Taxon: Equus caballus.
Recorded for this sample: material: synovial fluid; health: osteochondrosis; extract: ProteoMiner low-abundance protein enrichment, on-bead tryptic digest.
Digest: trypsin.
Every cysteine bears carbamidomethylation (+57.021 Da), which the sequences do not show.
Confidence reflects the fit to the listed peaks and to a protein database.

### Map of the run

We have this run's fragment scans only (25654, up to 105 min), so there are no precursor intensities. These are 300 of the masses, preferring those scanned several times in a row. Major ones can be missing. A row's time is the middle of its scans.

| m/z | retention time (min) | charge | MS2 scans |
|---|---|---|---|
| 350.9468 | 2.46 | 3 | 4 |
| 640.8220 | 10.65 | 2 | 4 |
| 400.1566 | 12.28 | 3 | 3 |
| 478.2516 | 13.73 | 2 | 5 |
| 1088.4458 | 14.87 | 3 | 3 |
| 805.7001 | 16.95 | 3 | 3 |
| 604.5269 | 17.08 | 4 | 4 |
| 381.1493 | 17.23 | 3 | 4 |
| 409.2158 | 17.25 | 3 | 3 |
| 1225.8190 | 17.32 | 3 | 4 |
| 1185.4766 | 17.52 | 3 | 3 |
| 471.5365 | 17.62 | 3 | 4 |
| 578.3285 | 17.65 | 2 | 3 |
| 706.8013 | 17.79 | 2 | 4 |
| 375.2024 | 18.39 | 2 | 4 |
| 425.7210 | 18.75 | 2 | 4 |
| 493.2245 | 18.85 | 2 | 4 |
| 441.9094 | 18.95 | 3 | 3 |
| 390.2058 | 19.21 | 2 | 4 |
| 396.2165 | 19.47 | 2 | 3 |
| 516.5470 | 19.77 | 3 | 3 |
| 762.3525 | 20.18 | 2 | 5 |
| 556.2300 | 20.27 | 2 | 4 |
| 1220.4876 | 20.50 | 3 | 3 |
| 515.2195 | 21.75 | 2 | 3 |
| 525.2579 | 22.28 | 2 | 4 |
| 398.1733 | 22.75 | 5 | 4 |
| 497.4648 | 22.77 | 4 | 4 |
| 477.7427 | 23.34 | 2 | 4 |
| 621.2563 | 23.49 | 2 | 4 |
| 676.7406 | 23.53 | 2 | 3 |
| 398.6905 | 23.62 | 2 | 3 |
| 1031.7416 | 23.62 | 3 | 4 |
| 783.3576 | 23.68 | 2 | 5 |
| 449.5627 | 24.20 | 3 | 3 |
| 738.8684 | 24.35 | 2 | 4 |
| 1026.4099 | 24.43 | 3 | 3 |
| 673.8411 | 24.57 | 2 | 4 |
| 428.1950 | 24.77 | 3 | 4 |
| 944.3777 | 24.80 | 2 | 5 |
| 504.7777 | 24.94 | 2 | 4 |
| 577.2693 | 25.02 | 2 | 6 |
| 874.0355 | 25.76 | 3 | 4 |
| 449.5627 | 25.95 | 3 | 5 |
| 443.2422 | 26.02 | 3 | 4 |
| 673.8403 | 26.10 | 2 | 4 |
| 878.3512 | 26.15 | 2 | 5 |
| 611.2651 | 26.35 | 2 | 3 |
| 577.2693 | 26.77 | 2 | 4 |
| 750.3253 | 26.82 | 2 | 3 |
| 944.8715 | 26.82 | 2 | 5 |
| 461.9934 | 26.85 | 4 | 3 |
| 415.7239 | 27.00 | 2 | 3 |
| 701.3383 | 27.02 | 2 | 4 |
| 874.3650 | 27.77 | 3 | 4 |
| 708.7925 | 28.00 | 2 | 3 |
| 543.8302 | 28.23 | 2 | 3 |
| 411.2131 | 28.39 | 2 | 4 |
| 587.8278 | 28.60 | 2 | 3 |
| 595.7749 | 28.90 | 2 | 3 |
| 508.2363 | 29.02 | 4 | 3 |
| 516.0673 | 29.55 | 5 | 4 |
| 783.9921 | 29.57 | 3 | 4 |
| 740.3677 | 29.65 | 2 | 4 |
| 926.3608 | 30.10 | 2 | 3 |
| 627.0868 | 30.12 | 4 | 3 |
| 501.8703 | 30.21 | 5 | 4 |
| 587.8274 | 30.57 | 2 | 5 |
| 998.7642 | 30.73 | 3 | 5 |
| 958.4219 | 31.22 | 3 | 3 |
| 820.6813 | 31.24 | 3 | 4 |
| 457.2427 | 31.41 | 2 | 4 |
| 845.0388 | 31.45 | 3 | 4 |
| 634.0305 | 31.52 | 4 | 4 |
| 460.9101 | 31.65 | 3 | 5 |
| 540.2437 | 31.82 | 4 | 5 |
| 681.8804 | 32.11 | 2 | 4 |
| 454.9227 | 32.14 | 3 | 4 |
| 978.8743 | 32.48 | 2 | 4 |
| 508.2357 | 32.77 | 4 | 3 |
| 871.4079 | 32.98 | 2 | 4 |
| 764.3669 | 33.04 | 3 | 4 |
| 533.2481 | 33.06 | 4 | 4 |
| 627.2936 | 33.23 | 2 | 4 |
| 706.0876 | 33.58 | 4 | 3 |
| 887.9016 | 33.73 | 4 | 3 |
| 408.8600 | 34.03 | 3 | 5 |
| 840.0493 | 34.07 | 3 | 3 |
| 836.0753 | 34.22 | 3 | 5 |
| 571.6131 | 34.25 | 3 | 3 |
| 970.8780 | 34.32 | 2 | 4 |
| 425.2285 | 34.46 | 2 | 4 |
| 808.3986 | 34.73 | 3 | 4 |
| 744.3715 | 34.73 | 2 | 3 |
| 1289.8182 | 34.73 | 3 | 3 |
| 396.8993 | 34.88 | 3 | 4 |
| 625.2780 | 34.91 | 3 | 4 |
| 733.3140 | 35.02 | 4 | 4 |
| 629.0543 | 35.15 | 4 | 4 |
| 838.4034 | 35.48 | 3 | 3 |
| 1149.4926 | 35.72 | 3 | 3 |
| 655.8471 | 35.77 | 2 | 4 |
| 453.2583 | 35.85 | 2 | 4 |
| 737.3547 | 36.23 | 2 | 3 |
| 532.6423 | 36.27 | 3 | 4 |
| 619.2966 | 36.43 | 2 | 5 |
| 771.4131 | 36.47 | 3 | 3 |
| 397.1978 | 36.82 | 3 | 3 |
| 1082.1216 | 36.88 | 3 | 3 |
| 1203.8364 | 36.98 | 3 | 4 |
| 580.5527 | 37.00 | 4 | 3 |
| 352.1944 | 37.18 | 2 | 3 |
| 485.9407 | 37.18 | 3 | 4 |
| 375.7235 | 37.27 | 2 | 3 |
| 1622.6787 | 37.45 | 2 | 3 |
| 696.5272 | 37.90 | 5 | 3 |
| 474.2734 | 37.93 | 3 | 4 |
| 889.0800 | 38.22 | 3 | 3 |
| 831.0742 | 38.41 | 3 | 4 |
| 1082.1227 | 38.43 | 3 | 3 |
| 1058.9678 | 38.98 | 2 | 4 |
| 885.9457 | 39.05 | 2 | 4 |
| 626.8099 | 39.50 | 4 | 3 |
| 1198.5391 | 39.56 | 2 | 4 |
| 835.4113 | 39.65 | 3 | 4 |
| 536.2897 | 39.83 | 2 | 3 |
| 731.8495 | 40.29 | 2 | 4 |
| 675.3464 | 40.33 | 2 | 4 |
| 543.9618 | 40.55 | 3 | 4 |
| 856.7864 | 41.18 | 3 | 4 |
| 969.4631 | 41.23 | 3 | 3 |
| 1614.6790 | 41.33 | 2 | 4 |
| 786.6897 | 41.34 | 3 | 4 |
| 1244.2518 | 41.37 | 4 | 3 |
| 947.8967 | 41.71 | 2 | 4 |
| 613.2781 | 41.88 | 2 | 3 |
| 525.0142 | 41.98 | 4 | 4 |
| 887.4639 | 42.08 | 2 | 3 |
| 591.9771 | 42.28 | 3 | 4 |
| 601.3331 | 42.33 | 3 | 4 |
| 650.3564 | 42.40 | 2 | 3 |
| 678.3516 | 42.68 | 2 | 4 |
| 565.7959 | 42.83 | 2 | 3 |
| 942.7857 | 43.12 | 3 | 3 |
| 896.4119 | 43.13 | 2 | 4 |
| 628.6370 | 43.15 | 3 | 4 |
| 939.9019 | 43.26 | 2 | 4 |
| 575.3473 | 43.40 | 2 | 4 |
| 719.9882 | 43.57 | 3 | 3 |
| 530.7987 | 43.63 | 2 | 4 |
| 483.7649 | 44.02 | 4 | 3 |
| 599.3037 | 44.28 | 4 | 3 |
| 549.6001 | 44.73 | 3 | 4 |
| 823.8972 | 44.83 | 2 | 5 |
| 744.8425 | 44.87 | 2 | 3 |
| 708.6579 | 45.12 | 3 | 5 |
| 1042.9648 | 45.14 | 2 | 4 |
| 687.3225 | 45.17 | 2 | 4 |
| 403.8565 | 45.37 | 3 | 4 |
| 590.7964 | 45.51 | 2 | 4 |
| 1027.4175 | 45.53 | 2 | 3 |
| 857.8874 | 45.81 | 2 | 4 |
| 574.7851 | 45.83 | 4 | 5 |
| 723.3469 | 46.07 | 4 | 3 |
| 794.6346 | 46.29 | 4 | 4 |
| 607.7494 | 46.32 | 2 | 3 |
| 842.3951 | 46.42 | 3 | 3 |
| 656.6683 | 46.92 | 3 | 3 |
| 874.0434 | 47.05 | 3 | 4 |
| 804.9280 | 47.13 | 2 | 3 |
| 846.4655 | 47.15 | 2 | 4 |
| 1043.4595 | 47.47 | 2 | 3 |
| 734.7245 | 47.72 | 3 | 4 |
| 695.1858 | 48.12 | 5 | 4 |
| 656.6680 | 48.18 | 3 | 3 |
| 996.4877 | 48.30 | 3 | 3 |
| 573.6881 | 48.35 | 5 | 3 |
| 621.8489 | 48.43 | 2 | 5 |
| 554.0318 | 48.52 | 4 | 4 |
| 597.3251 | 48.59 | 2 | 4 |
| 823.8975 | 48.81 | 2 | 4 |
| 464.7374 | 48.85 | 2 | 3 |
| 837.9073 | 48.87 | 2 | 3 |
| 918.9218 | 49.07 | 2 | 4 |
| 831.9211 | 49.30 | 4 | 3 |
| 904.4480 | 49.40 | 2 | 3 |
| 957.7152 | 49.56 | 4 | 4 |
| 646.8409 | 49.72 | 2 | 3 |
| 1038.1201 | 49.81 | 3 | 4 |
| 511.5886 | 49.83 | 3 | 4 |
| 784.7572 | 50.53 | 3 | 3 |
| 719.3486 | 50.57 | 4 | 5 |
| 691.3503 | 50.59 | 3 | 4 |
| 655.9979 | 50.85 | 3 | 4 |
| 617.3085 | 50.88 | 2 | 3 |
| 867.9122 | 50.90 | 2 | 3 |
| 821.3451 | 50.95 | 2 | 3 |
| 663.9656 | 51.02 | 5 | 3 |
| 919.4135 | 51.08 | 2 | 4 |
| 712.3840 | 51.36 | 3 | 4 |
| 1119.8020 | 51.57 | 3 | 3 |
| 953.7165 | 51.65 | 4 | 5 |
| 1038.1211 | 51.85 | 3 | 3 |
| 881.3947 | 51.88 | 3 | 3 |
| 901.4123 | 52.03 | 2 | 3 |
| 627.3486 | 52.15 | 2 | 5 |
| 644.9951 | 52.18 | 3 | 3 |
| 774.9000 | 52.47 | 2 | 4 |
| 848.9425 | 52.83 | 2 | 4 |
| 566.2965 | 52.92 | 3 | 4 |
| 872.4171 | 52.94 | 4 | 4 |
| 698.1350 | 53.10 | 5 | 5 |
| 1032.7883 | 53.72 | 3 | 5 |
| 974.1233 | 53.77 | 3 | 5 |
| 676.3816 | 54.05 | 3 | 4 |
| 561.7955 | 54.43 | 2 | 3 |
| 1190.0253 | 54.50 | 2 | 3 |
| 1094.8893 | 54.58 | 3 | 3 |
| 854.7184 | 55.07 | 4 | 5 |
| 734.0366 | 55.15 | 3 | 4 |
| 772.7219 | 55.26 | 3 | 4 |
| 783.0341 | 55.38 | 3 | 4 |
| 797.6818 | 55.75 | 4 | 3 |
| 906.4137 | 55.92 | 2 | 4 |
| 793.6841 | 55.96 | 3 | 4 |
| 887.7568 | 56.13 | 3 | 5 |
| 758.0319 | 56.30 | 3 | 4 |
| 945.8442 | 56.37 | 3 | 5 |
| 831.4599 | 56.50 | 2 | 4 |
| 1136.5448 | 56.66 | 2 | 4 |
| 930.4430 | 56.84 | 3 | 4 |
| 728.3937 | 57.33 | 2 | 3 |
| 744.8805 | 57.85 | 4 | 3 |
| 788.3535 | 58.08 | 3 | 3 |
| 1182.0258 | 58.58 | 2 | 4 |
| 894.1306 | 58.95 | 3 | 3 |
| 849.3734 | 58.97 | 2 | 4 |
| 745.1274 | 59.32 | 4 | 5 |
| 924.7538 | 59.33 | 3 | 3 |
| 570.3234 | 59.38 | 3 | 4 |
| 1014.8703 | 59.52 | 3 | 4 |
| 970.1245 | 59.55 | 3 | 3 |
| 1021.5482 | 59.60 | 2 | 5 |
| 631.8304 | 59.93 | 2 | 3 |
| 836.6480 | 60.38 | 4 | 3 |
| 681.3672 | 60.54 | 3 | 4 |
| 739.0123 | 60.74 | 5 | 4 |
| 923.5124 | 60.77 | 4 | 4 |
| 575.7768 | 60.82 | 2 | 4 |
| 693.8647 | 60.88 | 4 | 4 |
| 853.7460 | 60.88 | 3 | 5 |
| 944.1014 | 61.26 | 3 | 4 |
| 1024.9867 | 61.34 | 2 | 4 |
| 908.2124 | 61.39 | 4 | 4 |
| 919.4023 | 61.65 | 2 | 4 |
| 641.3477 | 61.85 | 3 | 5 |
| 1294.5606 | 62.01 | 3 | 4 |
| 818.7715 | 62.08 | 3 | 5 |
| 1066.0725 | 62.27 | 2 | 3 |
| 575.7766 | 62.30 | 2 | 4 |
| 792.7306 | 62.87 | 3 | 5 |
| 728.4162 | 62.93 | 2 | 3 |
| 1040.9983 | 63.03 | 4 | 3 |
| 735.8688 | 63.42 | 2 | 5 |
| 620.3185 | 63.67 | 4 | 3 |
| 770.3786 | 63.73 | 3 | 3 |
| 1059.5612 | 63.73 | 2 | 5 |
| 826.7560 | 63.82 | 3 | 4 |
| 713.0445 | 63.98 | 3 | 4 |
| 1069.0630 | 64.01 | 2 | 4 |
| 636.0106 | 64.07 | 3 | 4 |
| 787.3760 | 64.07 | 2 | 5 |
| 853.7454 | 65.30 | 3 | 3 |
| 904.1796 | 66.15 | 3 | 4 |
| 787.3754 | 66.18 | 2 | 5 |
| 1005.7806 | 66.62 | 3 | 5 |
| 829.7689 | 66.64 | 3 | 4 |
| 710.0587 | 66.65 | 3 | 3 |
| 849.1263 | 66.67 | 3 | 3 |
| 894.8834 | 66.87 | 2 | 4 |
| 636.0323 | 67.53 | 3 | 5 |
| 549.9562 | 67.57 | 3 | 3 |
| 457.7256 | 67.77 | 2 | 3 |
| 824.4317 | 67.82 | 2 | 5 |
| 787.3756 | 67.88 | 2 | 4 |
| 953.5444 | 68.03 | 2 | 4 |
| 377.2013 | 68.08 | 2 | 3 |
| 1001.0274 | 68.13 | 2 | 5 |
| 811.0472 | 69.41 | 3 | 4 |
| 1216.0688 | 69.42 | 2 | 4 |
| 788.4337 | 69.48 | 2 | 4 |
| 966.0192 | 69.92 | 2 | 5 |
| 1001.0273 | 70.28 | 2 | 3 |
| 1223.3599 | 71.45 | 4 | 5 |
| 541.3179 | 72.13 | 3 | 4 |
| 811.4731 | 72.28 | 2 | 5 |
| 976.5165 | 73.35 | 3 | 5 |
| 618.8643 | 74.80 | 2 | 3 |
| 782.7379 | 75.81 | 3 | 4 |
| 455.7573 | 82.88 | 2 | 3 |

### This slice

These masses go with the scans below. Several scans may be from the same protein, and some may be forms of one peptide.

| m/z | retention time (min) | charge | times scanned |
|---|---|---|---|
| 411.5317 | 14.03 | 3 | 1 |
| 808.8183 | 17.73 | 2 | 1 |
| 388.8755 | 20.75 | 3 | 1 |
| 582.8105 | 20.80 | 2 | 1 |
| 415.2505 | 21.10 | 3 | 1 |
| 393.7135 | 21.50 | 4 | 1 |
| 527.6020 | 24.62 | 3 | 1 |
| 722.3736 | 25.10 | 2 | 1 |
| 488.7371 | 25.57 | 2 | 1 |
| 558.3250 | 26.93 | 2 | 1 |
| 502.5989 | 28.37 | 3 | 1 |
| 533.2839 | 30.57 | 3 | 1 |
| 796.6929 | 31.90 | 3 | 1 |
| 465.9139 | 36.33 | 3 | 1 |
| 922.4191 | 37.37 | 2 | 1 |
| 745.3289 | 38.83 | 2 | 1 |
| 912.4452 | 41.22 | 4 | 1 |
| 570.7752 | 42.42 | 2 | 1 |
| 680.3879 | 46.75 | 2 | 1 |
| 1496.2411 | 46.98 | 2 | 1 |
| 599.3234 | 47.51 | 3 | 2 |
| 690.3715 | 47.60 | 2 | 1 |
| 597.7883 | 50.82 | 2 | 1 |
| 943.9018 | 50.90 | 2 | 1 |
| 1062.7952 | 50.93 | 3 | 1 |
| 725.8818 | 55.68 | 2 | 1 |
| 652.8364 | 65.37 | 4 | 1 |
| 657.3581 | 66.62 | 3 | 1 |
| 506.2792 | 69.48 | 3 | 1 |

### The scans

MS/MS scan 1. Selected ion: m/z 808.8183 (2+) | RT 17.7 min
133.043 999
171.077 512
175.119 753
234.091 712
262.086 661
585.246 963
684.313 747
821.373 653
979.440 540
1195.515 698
Fragment matches: 175.119 y1, 585.246 y4, 684.313 y5, 821.373 y6, 979.440 y8, 1195.515 y10, 262.086 b2, 133.043 a1, 234.091 a2
Possible identities:
1. CTCSESAHVSCYR	0.99
Source protein: Chordin like 2 (CHRDL2, A0A3Q2I865)

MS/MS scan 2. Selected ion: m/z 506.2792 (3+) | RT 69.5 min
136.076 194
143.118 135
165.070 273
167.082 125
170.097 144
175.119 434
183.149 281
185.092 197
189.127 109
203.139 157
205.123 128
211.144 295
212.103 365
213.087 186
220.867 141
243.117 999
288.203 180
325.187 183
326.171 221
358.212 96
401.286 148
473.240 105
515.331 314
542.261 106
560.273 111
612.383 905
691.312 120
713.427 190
Fragment matches: 175.119 y1, 288.203 y2, 401.286 y3, 515.331 y4, 612.383 y5, 713.427 y6, 213.087 b2, 326.171 b3, 473.240 b4, 560.273 b5, 691.312 b6, 542.261 b5-H2O, 185.092 a2, 183.149 internal PL-CO, 211.144 internal PL, 212.103 internal PN, 325.187 internal PNI, 358.212 internal PLF
Possible identities:
1. DPLFSMITPNILR	0.99
Source protein: Complement C3 (C3, A0A9L0RG95)

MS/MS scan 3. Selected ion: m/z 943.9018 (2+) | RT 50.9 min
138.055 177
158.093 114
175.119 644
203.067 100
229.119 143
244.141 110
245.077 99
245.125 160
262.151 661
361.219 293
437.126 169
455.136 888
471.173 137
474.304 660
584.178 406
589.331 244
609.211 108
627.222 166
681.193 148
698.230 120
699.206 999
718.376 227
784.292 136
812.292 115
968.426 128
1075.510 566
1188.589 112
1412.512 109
Fragment matches: 175.119 y1, 262.151 y2, 361.219 y3, 474.304 y4, 589.331 y5, 718.376 y6, 1075.510 y9, 1188.589 y10, 203.067 b2, 455.136 b4, 584.178 b5, 699.206 b6, 812.292 b7, 158.093 y1-NH3, 244.141 y2-H2O, 245.125 y2-NH3, 437.126 b4-H2O, 681.193 b6-H2O, 784.292 a7, 229.119 internal DL, 245.077 internal ED, 471.173 internal PEED
Possible identities:
1. SDLDEDIMPEEDIVSR with an aluminium ion in place of three protons (+23.958 Da); the site is not settled	0.90
Source protein: Complement C3 (C3, A0A9L0RG95)

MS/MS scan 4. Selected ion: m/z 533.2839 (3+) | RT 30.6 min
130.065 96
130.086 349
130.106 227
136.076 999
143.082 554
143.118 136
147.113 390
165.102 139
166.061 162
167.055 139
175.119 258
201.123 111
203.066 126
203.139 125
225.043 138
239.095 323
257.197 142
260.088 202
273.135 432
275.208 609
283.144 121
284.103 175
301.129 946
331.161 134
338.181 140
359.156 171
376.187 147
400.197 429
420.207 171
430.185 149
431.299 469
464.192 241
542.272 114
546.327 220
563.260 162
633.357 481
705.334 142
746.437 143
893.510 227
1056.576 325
Fragment matches: 147.113 y1, 275.208 y2, 431.299 y4, 546.327 y5, 633.357 y6, 746.437 y7, 893.510 y8, 1056.576 y9, 143.082 b2, 542.272 b5, 705.334 b6, 130.086 y1-NH3, 257.197 y2-H2O, 201.123 internal IS, 203.066 internal SD, 260.088 internal SDG, 273.135 internal YH-CO, 301.129 internal YH, 359.156 internal SDGV, 400.197 internal VYH, 464.192 internal YHY, 563.260 internal VYHY, 136.076 immonium Y
Possible identities:
1. AAVYHYFISDGVKK	0.99
Source protein: Complement C3 (C3, A0A9L0RG95)

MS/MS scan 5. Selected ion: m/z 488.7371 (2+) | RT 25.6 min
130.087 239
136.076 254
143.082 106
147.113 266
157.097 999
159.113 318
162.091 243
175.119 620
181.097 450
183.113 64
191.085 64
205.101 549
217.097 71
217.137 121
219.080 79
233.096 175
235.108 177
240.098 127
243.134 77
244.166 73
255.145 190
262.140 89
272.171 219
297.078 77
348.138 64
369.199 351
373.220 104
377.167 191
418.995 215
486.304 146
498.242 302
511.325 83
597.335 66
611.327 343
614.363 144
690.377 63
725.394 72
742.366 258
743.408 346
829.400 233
Fragment matches: 175.119 y1, 369.199 y3, 498.242 y4, 611.327 y5, 742.366 y6, 829.400 y7, 235.108 b2, 217.097 b2-H2O, 348.138 b3-H2O
Possible identities:
1. FSMLEGHR	0.99
Source protein: Sulfhydryl oxidase (QSOX1, A0A9L0S1K0)

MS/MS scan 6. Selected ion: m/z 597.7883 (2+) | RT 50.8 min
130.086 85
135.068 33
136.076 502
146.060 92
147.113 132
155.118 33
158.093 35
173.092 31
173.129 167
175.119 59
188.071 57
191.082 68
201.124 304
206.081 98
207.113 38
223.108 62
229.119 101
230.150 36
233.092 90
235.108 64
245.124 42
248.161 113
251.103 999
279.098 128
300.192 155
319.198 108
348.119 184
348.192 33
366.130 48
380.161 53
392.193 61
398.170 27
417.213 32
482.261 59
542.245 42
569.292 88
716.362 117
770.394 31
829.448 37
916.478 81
Fragment matches: 147.113 y1, 248.161 y2, 319.198 y3, 482.261 y4, 569.292 y5, 716.362 y6, 829.448 y7, 916.478 y8, 279.098 b2, 366.130 b3, 130.086 y1-NH3, 230.150 y2-H2O, 348.119 b3-H2O, 251.103 a2, 173.092 internal AT, 173.129 internal SL-CO, 201.124 internal SL, 207.113 internal FS-CO, 235.108 internal FS, 348.192 internal SLF, 380.161 internal FSY-H2O, 398.170 internal FSY, 136.076 immonium Y
Possible identities:
1. DYSLFSYATK	0.99
Source protein: Pentraxin family member (CRP, F6PZG1)

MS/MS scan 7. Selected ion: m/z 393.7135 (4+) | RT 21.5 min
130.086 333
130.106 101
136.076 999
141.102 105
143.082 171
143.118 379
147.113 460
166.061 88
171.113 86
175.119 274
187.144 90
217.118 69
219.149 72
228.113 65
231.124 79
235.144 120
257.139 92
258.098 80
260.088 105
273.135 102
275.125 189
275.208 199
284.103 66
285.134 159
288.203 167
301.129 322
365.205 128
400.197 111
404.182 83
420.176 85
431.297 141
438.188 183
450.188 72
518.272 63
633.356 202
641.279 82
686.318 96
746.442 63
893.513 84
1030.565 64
Fragment matches: 147.113 y1, 275.208 y2, 431.297 y4, 633.356 y6, 746.442 y7, 893.513 y8, 1030.565 y9, 143.082 b2, 400.197 b11+++, 130.086 y1-NH3, 143.118 internal AV-CO, 171.113 internal AV, 257.139 internal HF-CO, 260.088 internal SDG, 273.135 internal YH-CO, 275.125 internal HH, 285.134 internal HF, 301.129 internal YH, 438.188 internal YHH, 136.076 immonium Y
Possible identities:
1. AAVYHHFISDGVKK	0.99
Source protein: a variant or close relative of Complement C3 (C3, A0A9L0RG95)

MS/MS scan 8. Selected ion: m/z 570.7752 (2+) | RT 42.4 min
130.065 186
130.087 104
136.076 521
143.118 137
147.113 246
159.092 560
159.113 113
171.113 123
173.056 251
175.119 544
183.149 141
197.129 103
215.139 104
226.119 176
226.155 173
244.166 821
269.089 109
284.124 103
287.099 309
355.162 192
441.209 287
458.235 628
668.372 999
Fragment matches: 175.119 y1, 458.235 y4, 668.372 y6, 173.056 b2, 287.099 b3, 441.209 y4-NH3, 269.089 b3-H2O, 284.124 internal PGE, 159.092 immonium W
Possible identities:
1. DGNWPIPGER	0.90
Source protein: Renin receptor (ATP6AP2, A0A9L0TF38)

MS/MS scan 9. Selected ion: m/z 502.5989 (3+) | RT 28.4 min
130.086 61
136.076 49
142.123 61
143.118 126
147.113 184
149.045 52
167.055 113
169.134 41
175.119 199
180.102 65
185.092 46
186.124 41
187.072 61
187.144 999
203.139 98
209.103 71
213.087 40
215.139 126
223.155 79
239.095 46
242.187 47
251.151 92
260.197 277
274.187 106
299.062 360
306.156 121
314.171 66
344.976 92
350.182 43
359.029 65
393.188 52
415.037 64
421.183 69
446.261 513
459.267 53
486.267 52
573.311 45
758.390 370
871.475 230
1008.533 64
Fragment matches: 175.119 y1, 459.267 y4, 573.311 y5, 758.390 y7, 871.475 y8, 1008.533 y9, 215.139 b2, 187.144 a2, 306.156 internal PAH, 421.183 internal DPAH
Possible identities:
1. TLDPAHLGQNGVQR	0.99
Source protein: a variant or close relative of Complement C3 (C3, A0A9L0RG95)

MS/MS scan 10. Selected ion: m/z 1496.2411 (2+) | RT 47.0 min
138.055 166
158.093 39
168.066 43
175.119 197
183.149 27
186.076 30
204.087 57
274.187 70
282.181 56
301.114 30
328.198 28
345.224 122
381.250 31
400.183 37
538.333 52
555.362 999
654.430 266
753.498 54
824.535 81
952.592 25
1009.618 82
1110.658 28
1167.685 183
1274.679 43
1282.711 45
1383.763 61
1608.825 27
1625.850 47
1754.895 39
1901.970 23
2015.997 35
Fragment matches: 175.119 y1, 274.187 y2, 345.224 y3, 555.362 y5, 654.430 y6, 753.498 y7, 824.535 y8, 952.592 y9, 1009.618 y10, 1110.658 y11, 1167.685 y12, 1282.711 y13, 1383.763 y14, 1625.850 y16, 1754.895 y17, 1901.970 y18, 2015.997 y19, 158.093 y1-NH3, 328.198 y3-NH3, 538.333 y5-NH3, 1608.825 y16-NH3, 282.181 internal PIA, 381.250 internal VPIA
Possible identities:
1. LSSGSVSETQNFEQNTDGTGQAVVPIAVR	0.75

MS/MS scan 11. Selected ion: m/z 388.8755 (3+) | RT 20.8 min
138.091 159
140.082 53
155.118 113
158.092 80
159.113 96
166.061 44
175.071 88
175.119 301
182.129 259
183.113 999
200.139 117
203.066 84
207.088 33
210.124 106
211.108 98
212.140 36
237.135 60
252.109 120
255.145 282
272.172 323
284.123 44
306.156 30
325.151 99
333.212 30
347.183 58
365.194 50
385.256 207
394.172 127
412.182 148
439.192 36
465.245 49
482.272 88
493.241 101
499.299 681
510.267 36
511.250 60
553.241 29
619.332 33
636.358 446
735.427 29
Fragment matches: 175.119 y1, 272.172 y2, 385.256 y3, 499.299 y4, 636.358 y5, 735.427 y6, 158.092 y1-NH3, 255.145 y2-NH3, 482.272 y4-NH3, 619.332 y5-NH3, 510.267 y9-NH3++, 210.124 b2-H2O, 211.108 b2-NH3, 325.151 b3-H2O, 412.182 b4-H2O, 511.250 b5-H2O, 200.139 a2, 175.071 internal DS-CO, 203.066 internal DS, 237.135 internal VH, 252.109 internal HN, 365.194 internal HNL, 439.192 internal DSVH
Possible identities:
1. QVDSVHNLPR	0.99
Source protein: Thrombospondin-4 (THBS4, F7E0P3)

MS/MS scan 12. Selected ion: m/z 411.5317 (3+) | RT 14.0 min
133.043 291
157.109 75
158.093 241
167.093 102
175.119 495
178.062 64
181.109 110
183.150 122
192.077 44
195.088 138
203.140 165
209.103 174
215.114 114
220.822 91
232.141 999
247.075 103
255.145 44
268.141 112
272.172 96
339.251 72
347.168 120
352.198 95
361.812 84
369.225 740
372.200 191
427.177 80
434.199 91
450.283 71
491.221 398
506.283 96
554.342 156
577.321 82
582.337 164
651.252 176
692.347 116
Fragment matches: 175.119 y1, 232.141 y2, 347.168 y3, 434.199 y4, 491.221 y5, 651.252 y6, 372.200 b3, 582.337 b5, 157.109 y1-H2O, 158.093 y1-NH3, 215.114 y2-NH3, 554.342 a5, 133.043 immonium C(cam)
Possible identities:
1. SQRPLCGSDGR	0.99
Source protein: Kazal type serine peptidase inhibitor domain 1 (KAZALD1, A0A9L0RZB1)

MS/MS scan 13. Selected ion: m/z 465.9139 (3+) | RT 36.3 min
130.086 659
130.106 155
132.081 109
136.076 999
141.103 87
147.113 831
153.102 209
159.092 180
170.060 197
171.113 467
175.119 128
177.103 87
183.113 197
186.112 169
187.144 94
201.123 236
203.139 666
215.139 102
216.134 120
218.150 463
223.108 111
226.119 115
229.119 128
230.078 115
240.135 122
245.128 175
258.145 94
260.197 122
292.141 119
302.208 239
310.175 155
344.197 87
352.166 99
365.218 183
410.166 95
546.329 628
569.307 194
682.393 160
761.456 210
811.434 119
Fragment matches: 147.113 y1, 218.150 y2, 365.218 y3, 183.113 y3++, 569.307 y5, 682.393 y6, 811.434 y7, 229.119 b2, 130.086 y1-NH3, 201.123 a2, 352.166 internal GFF
Possible identities:
1. LDNNKELGFFAK	0.99
Source protein: isocitrate dehydrogenase (NADP(+)) (IDH1, A0A9L0TM63)

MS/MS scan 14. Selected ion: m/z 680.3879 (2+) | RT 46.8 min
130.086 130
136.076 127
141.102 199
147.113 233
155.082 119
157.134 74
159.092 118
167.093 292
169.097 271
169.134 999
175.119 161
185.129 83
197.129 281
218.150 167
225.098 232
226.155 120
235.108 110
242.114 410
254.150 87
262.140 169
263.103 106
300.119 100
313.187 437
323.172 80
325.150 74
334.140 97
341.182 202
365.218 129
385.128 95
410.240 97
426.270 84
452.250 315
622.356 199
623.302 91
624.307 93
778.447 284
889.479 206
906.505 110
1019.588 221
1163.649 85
Fragment matches: 147.113 y1, 218.150 y2, 365.218 y3, 452.250 y4, 622.356 y6, 778.447 y8, 906.505 y9, 1019.588 y10, 242.114 b3, 341.182 b4, 130.086 y1-NH3, 889.479 y9-NH3, 323.172 b4-H2O, 313.187 a4, 254.150 internal GPV
Possible identities:
1. SGPVLQGVGISFAK	0.99
Source protein: Thrombospondin-4 (THBS4, F7E0P3)

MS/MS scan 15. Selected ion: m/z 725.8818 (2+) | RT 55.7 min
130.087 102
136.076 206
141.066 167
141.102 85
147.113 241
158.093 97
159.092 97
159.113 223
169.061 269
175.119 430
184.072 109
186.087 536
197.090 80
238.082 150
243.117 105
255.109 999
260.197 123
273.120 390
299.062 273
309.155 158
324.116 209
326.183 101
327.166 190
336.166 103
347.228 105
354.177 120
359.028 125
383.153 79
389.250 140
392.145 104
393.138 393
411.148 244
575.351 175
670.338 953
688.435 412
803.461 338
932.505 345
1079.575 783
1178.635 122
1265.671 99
Fragment matches: 175.119 y1, 389.250 y3, 575.351 y5, 688.435 y6, 803.461 y7, 932.505 y8, 1079.575 y9, 1178.635 y10, 1265.671 y11, 186.087 b2, 273.120 b3, 169.061 b2-NH3, 255.109 b3-H2O, 354.177 b4-H2O, 158.093 a2, 392.145 internal FED
Possible identities:
1. ANSVFEDLSVTLR	0.99
Source protein: Renin receptor (ATP6AP2, A0A9L0TF38)

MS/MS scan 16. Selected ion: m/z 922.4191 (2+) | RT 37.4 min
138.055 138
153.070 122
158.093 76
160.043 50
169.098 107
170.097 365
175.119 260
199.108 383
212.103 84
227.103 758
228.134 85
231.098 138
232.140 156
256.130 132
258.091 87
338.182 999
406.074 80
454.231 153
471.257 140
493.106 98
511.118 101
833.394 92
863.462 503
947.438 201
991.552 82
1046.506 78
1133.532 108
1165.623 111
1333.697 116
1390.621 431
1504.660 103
Fragment matches: 175.119 y1, 232.140 y2, 833.394 y7, 947.438 y8, 1046.506 y9, 1133.532 y10, 1390.621 y12, 1504.660 y13, 227.103 b2, 454.231 b4, 158.093 y1-NH3, 199.108 a2, 212.103 internal NP, 228.134 internal LN, 258.091 internal PC
Possible identities:
1. PELNPCSVNAQCIEGR	0.90
Source protein: Thrombospondin-4 (THBS4, F7E0P3)

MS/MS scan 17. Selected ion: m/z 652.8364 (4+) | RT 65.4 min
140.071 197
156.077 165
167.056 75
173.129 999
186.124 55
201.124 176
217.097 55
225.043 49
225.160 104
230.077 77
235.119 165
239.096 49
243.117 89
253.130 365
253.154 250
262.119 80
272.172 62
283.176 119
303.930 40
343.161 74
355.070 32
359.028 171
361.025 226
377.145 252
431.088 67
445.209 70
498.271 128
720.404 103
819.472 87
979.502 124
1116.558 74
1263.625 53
Fragment matches: 272.172 y2, 720.404 y6, 819.472 y7, 979.502 y8, 1116.558 y9, 1263.625 y10, 201.124 b2, 445.209 b4-NH3, 173.129 a2, 343.161 internal NDL, 377.145 internal FND
Possible identities:
1. SLFNDLIADKDLFHCVSFTLPR	0.90
Source protein: Alpha-2-macroglobulin (A2M, F6QAD8)

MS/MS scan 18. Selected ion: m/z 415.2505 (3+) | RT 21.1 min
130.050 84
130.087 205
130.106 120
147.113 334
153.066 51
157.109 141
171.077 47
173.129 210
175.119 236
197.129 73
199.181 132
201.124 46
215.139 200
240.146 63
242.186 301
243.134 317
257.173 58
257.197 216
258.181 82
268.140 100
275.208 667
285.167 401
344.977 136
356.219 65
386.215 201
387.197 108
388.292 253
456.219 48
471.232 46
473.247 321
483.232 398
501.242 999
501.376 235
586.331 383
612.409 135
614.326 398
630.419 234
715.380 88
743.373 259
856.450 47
Fragment matches: 147.113 y1, 275.208 y2, 388.292 y3, 501.376 y4, 630.419 y5, 285.167 b2, 501.242 b4, 614.326 b5, 743.373 b6, 856.450 b7, 130.087 y1-NH3, 257.197 y2-H2O, 258.181 y2-NH3, 612.409 y5-H2O, 268.140 b2-NH3, 483.232 b4-H2O, 257.173 a2, 386.215 a3, 473.247 a4, 586.331 a5, 173.129 internal SL-CO, 201.124 internal SL, 215.139 internal LE-CO, 242.186 internal IK, 243.134 internal LE, 356.219 internal LEL
Possible identities:
1. RQESLELIKK	0.99
Source protein: Complement C3 (C3, A0A9L0RG95)

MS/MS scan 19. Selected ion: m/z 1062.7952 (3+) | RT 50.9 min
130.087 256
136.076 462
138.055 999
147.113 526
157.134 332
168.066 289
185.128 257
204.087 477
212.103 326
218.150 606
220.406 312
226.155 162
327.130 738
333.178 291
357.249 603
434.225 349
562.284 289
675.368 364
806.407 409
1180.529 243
Fragment matches: 147.113 y1, 218.150 y2, 333.178 y3, 434.225 y4, 562.284 y5, 675.368 y6, 806.407 y7, 1180.529 y10, 185.128 b2, 130.087 y1-NH3, 157.134 a2, 212.103 internal PN, 327.130 internal PND, 136.076 immonium Y
Possible identities:
1. ALTYENWGSGEPNDANSAEDCVMLQTDAK	0.90
Source protein: Mannose-binding protein C (MBL2, F7CI62)

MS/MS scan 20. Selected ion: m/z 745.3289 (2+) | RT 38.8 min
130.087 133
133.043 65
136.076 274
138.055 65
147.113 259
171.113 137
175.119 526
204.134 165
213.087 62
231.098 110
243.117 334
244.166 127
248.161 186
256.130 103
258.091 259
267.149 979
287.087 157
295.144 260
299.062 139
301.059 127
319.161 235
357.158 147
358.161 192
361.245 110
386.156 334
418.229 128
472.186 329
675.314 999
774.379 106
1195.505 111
Fragment matches: 147.113 y1, 204.134 y2, 319.161 y3, 418.229 y4, 675.314 y6, 774.379 y7, 1195.505 y11, 295.144 b2, 130.087 y1-NH3, 267.149 a2, 258.091 internal PC, 357.158 internal CVP, 472.186 internal PCVD, 133.043 immonium C(cam)
Possible identities:
1. FFSSSCVPCVDGK	0.99
Source protein: Transferrin (TF, F6PKE1)

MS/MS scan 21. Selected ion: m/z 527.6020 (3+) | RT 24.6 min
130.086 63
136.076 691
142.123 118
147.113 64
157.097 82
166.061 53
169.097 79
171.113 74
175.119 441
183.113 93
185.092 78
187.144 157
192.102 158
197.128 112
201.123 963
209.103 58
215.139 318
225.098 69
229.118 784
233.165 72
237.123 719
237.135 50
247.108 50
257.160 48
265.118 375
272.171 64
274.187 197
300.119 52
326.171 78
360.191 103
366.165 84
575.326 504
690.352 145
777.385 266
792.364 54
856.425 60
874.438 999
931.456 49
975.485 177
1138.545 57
Fragment matches: 175.119 y1, 575.326 y5, 690.352 y6, 777.385 y7, 874.438 y8, 975.485 y9, 1138.545 y10, 229.118 b2, 856.425 y8-H2O, 201.123 a2, 157.097 internal PS-CO, 185.092 internal PS, 187.144 internal IT-CO, 197.128 internal IT-H2O, 215.139 internal IT, 237.123 internal TY-CO, 247.108 internal TY-H2O, 257.160 internal QK, 265.118 internal TY, 300.119 internal PSD, 366.165 internal TYT, 136.076 immonium Y
Possible identities:
1. VEITYTPSDGSQKR	0.99
Source protein: isocitrate dehydrogenase (NADP(+)) (IDH1, A0A9L0TM63)

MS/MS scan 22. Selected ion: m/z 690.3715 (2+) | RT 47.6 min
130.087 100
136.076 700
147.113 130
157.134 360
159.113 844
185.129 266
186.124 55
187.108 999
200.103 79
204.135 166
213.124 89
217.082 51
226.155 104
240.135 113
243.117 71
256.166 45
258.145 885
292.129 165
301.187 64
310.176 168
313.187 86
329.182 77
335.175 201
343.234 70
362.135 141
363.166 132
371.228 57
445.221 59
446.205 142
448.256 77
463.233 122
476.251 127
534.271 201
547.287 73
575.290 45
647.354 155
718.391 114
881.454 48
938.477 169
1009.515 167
Fragment matches: 147.113 y1, 204.135 y2, 335.175 y3, 463.233 y4, 534.271 y5, 647.354 y6, 718.391 y7, 881.454 y8, 938.477 y9, 1009.515 y10, 187.108 b2, 258.145 b3, 371.228 b4, 130.087 y1-NH3, 186.124 y2-H2O, 445.221 y4-H2O, 446.205 y4-NH3, 240.135 b3-H2O, 159.113 a2, 343.234 a4, 157.134 internal AI-CO, 185.129 internal AI, 200.103 internal AQ, 256.166 internal AIA, 292.129 internal AGY, 313.187 internal LAQ, 363.166 internal AGYA, 136.076 immonium Y
Possible identities:
1. SVAIAGYALAQMGK	0.99
Source protein: Complement C3 (C3, A0A9L0RG95)

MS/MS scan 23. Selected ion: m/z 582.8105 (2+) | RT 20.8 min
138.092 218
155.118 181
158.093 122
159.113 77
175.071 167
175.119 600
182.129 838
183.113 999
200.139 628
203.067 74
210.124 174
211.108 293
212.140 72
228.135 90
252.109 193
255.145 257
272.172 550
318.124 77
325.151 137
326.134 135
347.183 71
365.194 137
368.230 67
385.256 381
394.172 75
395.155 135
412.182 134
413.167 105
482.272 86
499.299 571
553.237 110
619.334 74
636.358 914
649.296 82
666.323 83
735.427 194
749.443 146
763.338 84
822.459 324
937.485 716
Same neutral mass as scan 11, at another charge and at about the same time. The peaks in common include scan 11's y1, y2, y3, y4, y5 and y6.
Fragment matches: 175.119 y1, 272.172 y2, 385.256 y3, 499.299 y4, 636.358 y5, 735.427 y6, 822.459 y7, 937.485 y8, 228.135 b2, 666.323 b6, 158.093 y1-NH3, 255.145 y2-NH3, 368.230 y3-NH3, 482.272 y4-NH3, 619.334 y5-NH3, 210.124 b2-H2O, 211.108 b2-NH3, 325.151 b3-H2O, 326.134 b3-NH3, 412.182 b4-H2O, 413.167 b4-NH3, 649.296 b6-NH3, 763.338 b7-NH3, 200.139 a2, 175.071 internal DS-CO, 203.067 internal DS, 252.109 internal HN, 365.194 internal HNL
Possible identities:
1. QVDSVHNLPR	0.99
Source protein: Thrombospondin-4 (THBS4, F7E0P3)

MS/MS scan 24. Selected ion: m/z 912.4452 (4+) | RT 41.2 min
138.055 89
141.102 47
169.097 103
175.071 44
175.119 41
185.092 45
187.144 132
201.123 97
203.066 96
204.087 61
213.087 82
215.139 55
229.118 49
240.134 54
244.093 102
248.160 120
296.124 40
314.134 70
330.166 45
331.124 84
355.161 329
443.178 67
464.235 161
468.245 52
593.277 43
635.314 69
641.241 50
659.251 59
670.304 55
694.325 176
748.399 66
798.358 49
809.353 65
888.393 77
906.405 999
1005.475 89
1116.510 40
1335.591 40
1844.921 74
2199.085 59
Fragment matches: 248.160 y2, 464.235 y4, 593.277 y5, 694.325 y6, 809.353 y7, 906.405 y8, 1005.475 y9, 1335.591 y12, 215.139 b2, 330.166 b3, 635.314 b6, 748.399 b7, 1844.921 b17, 2199.085 b21, 888.393 y8-H2O, 1116.510 y10-NH3, 187.144 a2, 141.102 internal PA-CO, 169.097 internal PA, 175.071 internal SD-CO, 185.092 internal DP-CO, 201.123 internal LS, 203.066 internal SD, 213.087 internal DP, 229.118 internal LD, 240.134 internal PAA, 244.093 internal DQ, 296.124 internal PDT-H2O, 314.134 internal PDT, 331.124 internal SDQ, 355.161 internal PAAD, 443.178 internal PDTE, 468.245 internal PAADL, 659.251 internal PDTESE
Possible identities:
1. TLDPAHLGQNGVQREEVPAADLSDQVPDTESETK	0.90
Source protein: a variant or close relative of Complement C3 (C3, A0A9L0RG95)

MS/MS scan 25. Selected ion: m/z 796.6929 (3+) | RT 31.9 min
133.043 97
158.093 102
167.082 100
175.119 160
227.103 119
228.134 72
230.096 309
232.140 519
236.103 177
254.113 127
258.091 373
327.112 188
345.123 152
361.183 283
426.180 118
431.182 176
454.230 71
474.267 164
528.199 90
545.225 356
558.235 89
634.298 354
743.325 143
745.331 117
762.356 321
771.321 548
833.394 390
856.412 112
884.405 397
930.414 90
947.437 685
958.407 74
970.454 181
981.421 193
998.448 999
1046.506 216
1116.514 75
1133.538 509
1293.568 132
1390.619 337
Against scan 16, the neutral mass is about 544.23 Da heavier. Recurring here: scan 16's y1, y2, y7, y8, y9, y10 and y12. Moved by the same mass: scan 16's b2 to 771.321 (b6 here), b4 to 998.448 (b8 here).
Fragment matches: 175.119 y1, 232.140 y2, 361.183 y3, 474.267 y4, 634.298 y5, 762.356 y6, 833.394 y7, 947.437 y8, 1046.506 y9, 1133.538 y10, 1293.568 y11, 1390.619 y12, 431.182 b3, 545.225 b4, 771.321 b6, 884.405 b7, 998.448 b8, 158.093 y1-NH3, 745.331 y6-NH3, 930.414 y8-NH3, 1116.514 y10-NH3, 528.199 b4-NH3, 981.421 b8-NH3, 743.325 a6, 856.412 a7, 970.454 a8, 227.103 internal PE, 228.134 internal LN, 230.096 internal PC-CO, 258.091 internal PC, 327.112 internal PCS-H2O, 345.123 internal PCS, 454.230 internal NPEL, 558.235 internal PCSVN, 133.043 immonium C(cam)
Possible identities:
1. NCRNPELNPCSVNAQCIEGR	0.99
Source protein: Thrombospondin-4 (THBS4, F7E0P3)

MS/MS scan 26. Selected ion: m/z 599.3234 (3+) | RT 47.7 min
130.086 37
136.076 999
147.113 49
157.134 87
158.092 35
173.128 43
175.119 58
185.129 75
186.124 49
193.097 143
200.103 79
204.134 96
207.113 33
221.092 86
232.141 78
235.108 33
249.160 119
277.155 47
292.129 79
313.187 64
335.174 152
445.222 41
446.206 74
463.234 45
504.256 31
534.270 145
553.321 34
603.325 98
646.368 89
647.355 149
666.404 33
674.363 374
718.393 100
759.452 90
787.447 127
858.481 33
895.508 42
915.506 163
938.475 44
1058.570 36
Relative to scan 22, the neutral mass is about 416.22 Da heavier. Shared peaks include that scan's y1, y2, y3, y4, y5, y6, y7 and y9. Moved by the same mass: scan 22's b2 to 603.325 (b5 here), b3 to 674.363 (b6 here), b4 to 787.447 (b7 here).
Fragment matches: 147.113 y1, 204.134 y2, 335.174 y3, 463.234 y4, 534.270 y5, 647.355 y6, 718.393 y7, 938.475 y9, 504.256 b4, 603.325 b5, 674.363 b6, 787.447 b7, 858.481 b8, 915.506 b9, 130.086 y1-NH3, 186.124 y2-H2O, 445.222 y4-H2O, 446.206 y4-NH3, 646.368 a6, 759.452 a7, 157.134 internal AI-CO, 185.129 internal AI, 193.097 internal GY-CO, 200.103 internal AQ, 207.113 internal YA-CO, 221.092 internal GY, 235.108 internal YA, 292.129 internal AGY, 313.187 internal LAQ, 136.076 immonium Y
Possible identities:
1. RPYSVAIAGYALAQMGK	0.99
Source protein: Complement C3 (C3, A0A9L0RG95)

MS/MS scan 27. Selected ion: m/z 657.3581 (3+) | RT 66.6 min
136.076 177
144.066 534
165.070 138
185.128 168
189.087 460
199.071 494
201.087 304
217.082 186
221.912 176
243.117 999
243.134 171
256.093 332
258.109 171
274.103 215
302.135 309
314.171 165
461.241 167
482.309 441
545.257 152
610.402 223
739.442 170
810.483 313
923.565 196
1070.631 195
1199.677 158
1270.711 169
Fragment matches: 482.309 y4, 610.402 y5, 739.442 y6, 810.483 y7, 923.565 y8, 1070.631 y9, 1199.677 y10, 1270.711 y11, 217.082 b2, 274.103 b3, 199.071 b2-H2O, 256.093 b3-H2O, 189.087 a2, 185.128 internal LA, 201.087 internal AE, 243.134 internal EL, 258.109 internal GAE, 314.171 internal AEL, 461.241 internal LAEF
Possible identities:
1. DTGAELLAEFLAEKPLPR	0.99
Source protein: Sulfhydryl oxidase (QSOX1, A0A9L0S1K0)

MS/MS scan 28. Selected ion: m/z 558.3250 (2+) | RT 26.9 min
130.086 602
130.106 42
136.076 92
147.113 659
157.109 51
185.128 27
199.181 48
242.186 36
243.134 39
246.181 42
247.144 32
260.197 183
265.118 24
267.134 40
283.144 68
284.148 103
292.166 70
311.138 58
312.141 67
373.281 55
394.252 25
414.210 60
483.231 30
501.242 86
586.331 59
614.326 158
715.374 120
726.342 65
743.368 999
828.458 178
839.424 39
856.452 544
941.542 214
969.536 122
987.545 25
Against scan 18, this peptide measures about 128.09 Da lighter. Shared peaks include scan 18's b4, b5, b6, b7 and y1. Shifted by that mass: that scan's y3 to 260.197 (y2 here), y4 to 373.281 (y3 here).
Fragment matches: 147.113 y1, 260.197 y2, 373.281 y3, 414.210 b3, 501.242 b4, 614.326 b5, 743.368 b6, 856.452 b7, 969.536 b8, 130.086 y1-NH3, 242.186 y2-H2O, 483.231 b4-H2O, 726.342 b6-NH3, 839.424 b7-NH3, 586.331 a5, 715.374 a6, 828.458 a7, 941.542 a8, 243.134 internal LE
Possible identities:
1. RQESLELIK	0.99
Source protein: Complement C3 (C3, A0A9L0RG95)

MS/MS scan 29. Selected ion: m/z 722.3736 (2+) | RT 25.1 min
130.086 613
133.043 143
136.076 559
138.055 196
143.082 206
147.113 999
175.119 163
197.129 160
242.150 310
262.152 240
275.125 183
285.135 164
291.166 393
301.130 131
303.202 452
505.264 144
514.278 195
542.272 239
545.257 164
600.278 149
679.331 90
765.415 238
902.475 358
Relative to scan 7, this peptide measures about 128.09 Da lighter. The peaks in common include scan 7's b2 and y1. Moved by the same mass: that scan's y4 to 303.202 (y3 here), y6 to 505.264 (y5 here), y8 to 765.415 (y7 here), y9 to 902.475 (y8 here).
Fragment matches: 147.113 y1, 303.202 y3, 505.264 y5, 765.415 y7, 902.475 y8, 143.082 b2, 242.150 b3, 542.272 b5, 679.331 b6, 130.086 y1-NH3, 514.278 a5, 275.125 internal HH, 285.135 internal HF, 301.130 internal YH, 136.076 immonium Y
Possible identities:
1. AAVYHHFISDGVK	0.99
Source protein: a variant or close relative of Complement C3 (C3, A0A9L0RG95)

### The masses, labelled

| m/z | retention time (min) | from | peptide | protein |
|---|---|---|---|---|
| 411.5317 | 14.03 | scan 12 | SQRPLCGSDGR | KAZALD1 |
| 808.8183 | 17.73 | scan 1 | CTCSESAHVSCYR | CHRDL2 |
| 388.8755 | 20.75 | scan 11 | QVDSVHNLPR | THBS4 |
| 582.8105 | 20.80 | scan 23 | QVDSVHNLPR | THBS4 |
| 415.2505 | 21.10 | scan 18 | RQESLELIKK | Complement C3 (A0A9L0RG95) |
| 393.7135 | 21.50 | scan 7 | AAVYHHFISDGVKK | a variant or close relative of Complement C3 (A0A9L0RG95) |
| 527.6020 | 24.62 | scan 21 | VEITYTPSDGSQKR | IDH1 |
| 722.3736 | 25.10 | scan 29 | AAVYHHFISDGVK | a variant or close relative of Complement C3 (A0A9L0RG95) |
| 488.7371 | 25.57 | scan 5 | FSMLEGHR | QSOX1 |
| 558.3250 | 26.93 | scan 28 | RQESLELIK | Complement C3 (A0A9L0RG95) |
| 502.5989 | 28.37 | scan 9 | TLDPAHLGQNGVQR | a variant or close relative of Complement C3 (A0A9L0RG95) |
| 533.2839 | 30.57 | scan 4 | AAVYHYFISDGVKK | Complement C3 (A0A9L0RG95) |
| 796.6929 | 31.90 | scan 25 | NCRNPELNPCSVNAQCIEGR | THBS4 |
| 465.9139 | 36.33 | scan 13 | LDNNKELGFFAK | IDH1 |
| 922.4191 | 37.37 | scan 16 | PELNPCSVNAQCIEGR | THBS4 |
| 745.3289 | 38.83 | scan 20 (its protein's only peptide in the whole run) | FFSSSCVPCVDGK | Transferrin (F6PKE1) (rests on one peptide) |
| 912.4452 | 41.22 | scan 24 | TLDPAHLGQNGVQREEVPAADLSDQVPDTESETK | a variant or close relative of Complement C3 (A0A9L0RG95) |
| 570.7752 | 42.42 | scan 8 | DGNWPIPGER | ATP6AP2 |
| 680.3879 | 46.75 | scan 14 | SGPVLQGVGISFAK | THBS4 |
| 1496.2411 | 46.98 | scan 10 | LSSGSVSETQNFEQNTDGTGQAVVPIAVR (uncertain) | - |
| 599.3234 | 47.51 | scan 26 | RPYSVAIAGYALAQMGK | Complement C3 (A0A9L0RG95) |
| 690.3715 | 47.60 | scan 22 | SVAIAGYALAQMGK | Complement C3 (A0A9L0RG95) |
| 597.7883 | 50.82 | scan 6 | DYSLFSYATK | CRP |
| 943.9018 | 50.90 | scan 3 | SDLDEDIMPEEDIVSR and an aluminium ion in place of three protons (+23.958 Da), position not fixed by the fragments | Complement C3 (A0A9L0RG95) |
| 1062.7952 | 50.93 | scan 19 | ALTYENWGSGEPNDANSAEDCVMLQTDAK | MBL2 |
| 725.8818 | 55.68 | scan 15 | ANSVFEDLSVTLR | ATP6AP2 |
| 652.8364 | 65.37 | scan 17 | SLFNDLIADKDLFHCVSFTLPR | A2M |
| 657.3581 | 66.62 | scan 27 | DTGAELLAEFLAEKPLPR | QSOX1 |
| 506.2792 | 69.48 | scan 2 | DPLFSMITPNILR | Complement C3 (A0A9L0RG95) |

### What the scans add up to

- Scans 2, 3, 4, 7, 9, 18, 22, 24, 26, 28 and 29: 11 peptides of Complement C3 (C3, A0A9L0RG95) or of its close relatives.
- Scans 5 and 27: 2 peptides of Sulfhydryl oxidase (QSOX1, A0A9L0S1K0). These scans cover residues 327-334 and 660-677 of its 761 residues.
- Scans 8 and 15: 2 peptides of Renin receptor (ATP6AP2, A0A9L0TF38). These scans cover residues 132-141 and 240-252 of its 450 residues.
- Scans 11, 14, 16, 23 and 25: 4 peptides of Thrombospondin-4 (THBS4, F7E0P3). These scans cover residues 149-158, 358-371 and 423-442 of its 961 residues.
- Scans 13 and 21: 2 peptides of isocitrate dehydrogenase (NADP(+)) (IDH1, A0A9L0TM63). These scans cover residues 379-392 and 573-584 of its 641 residues.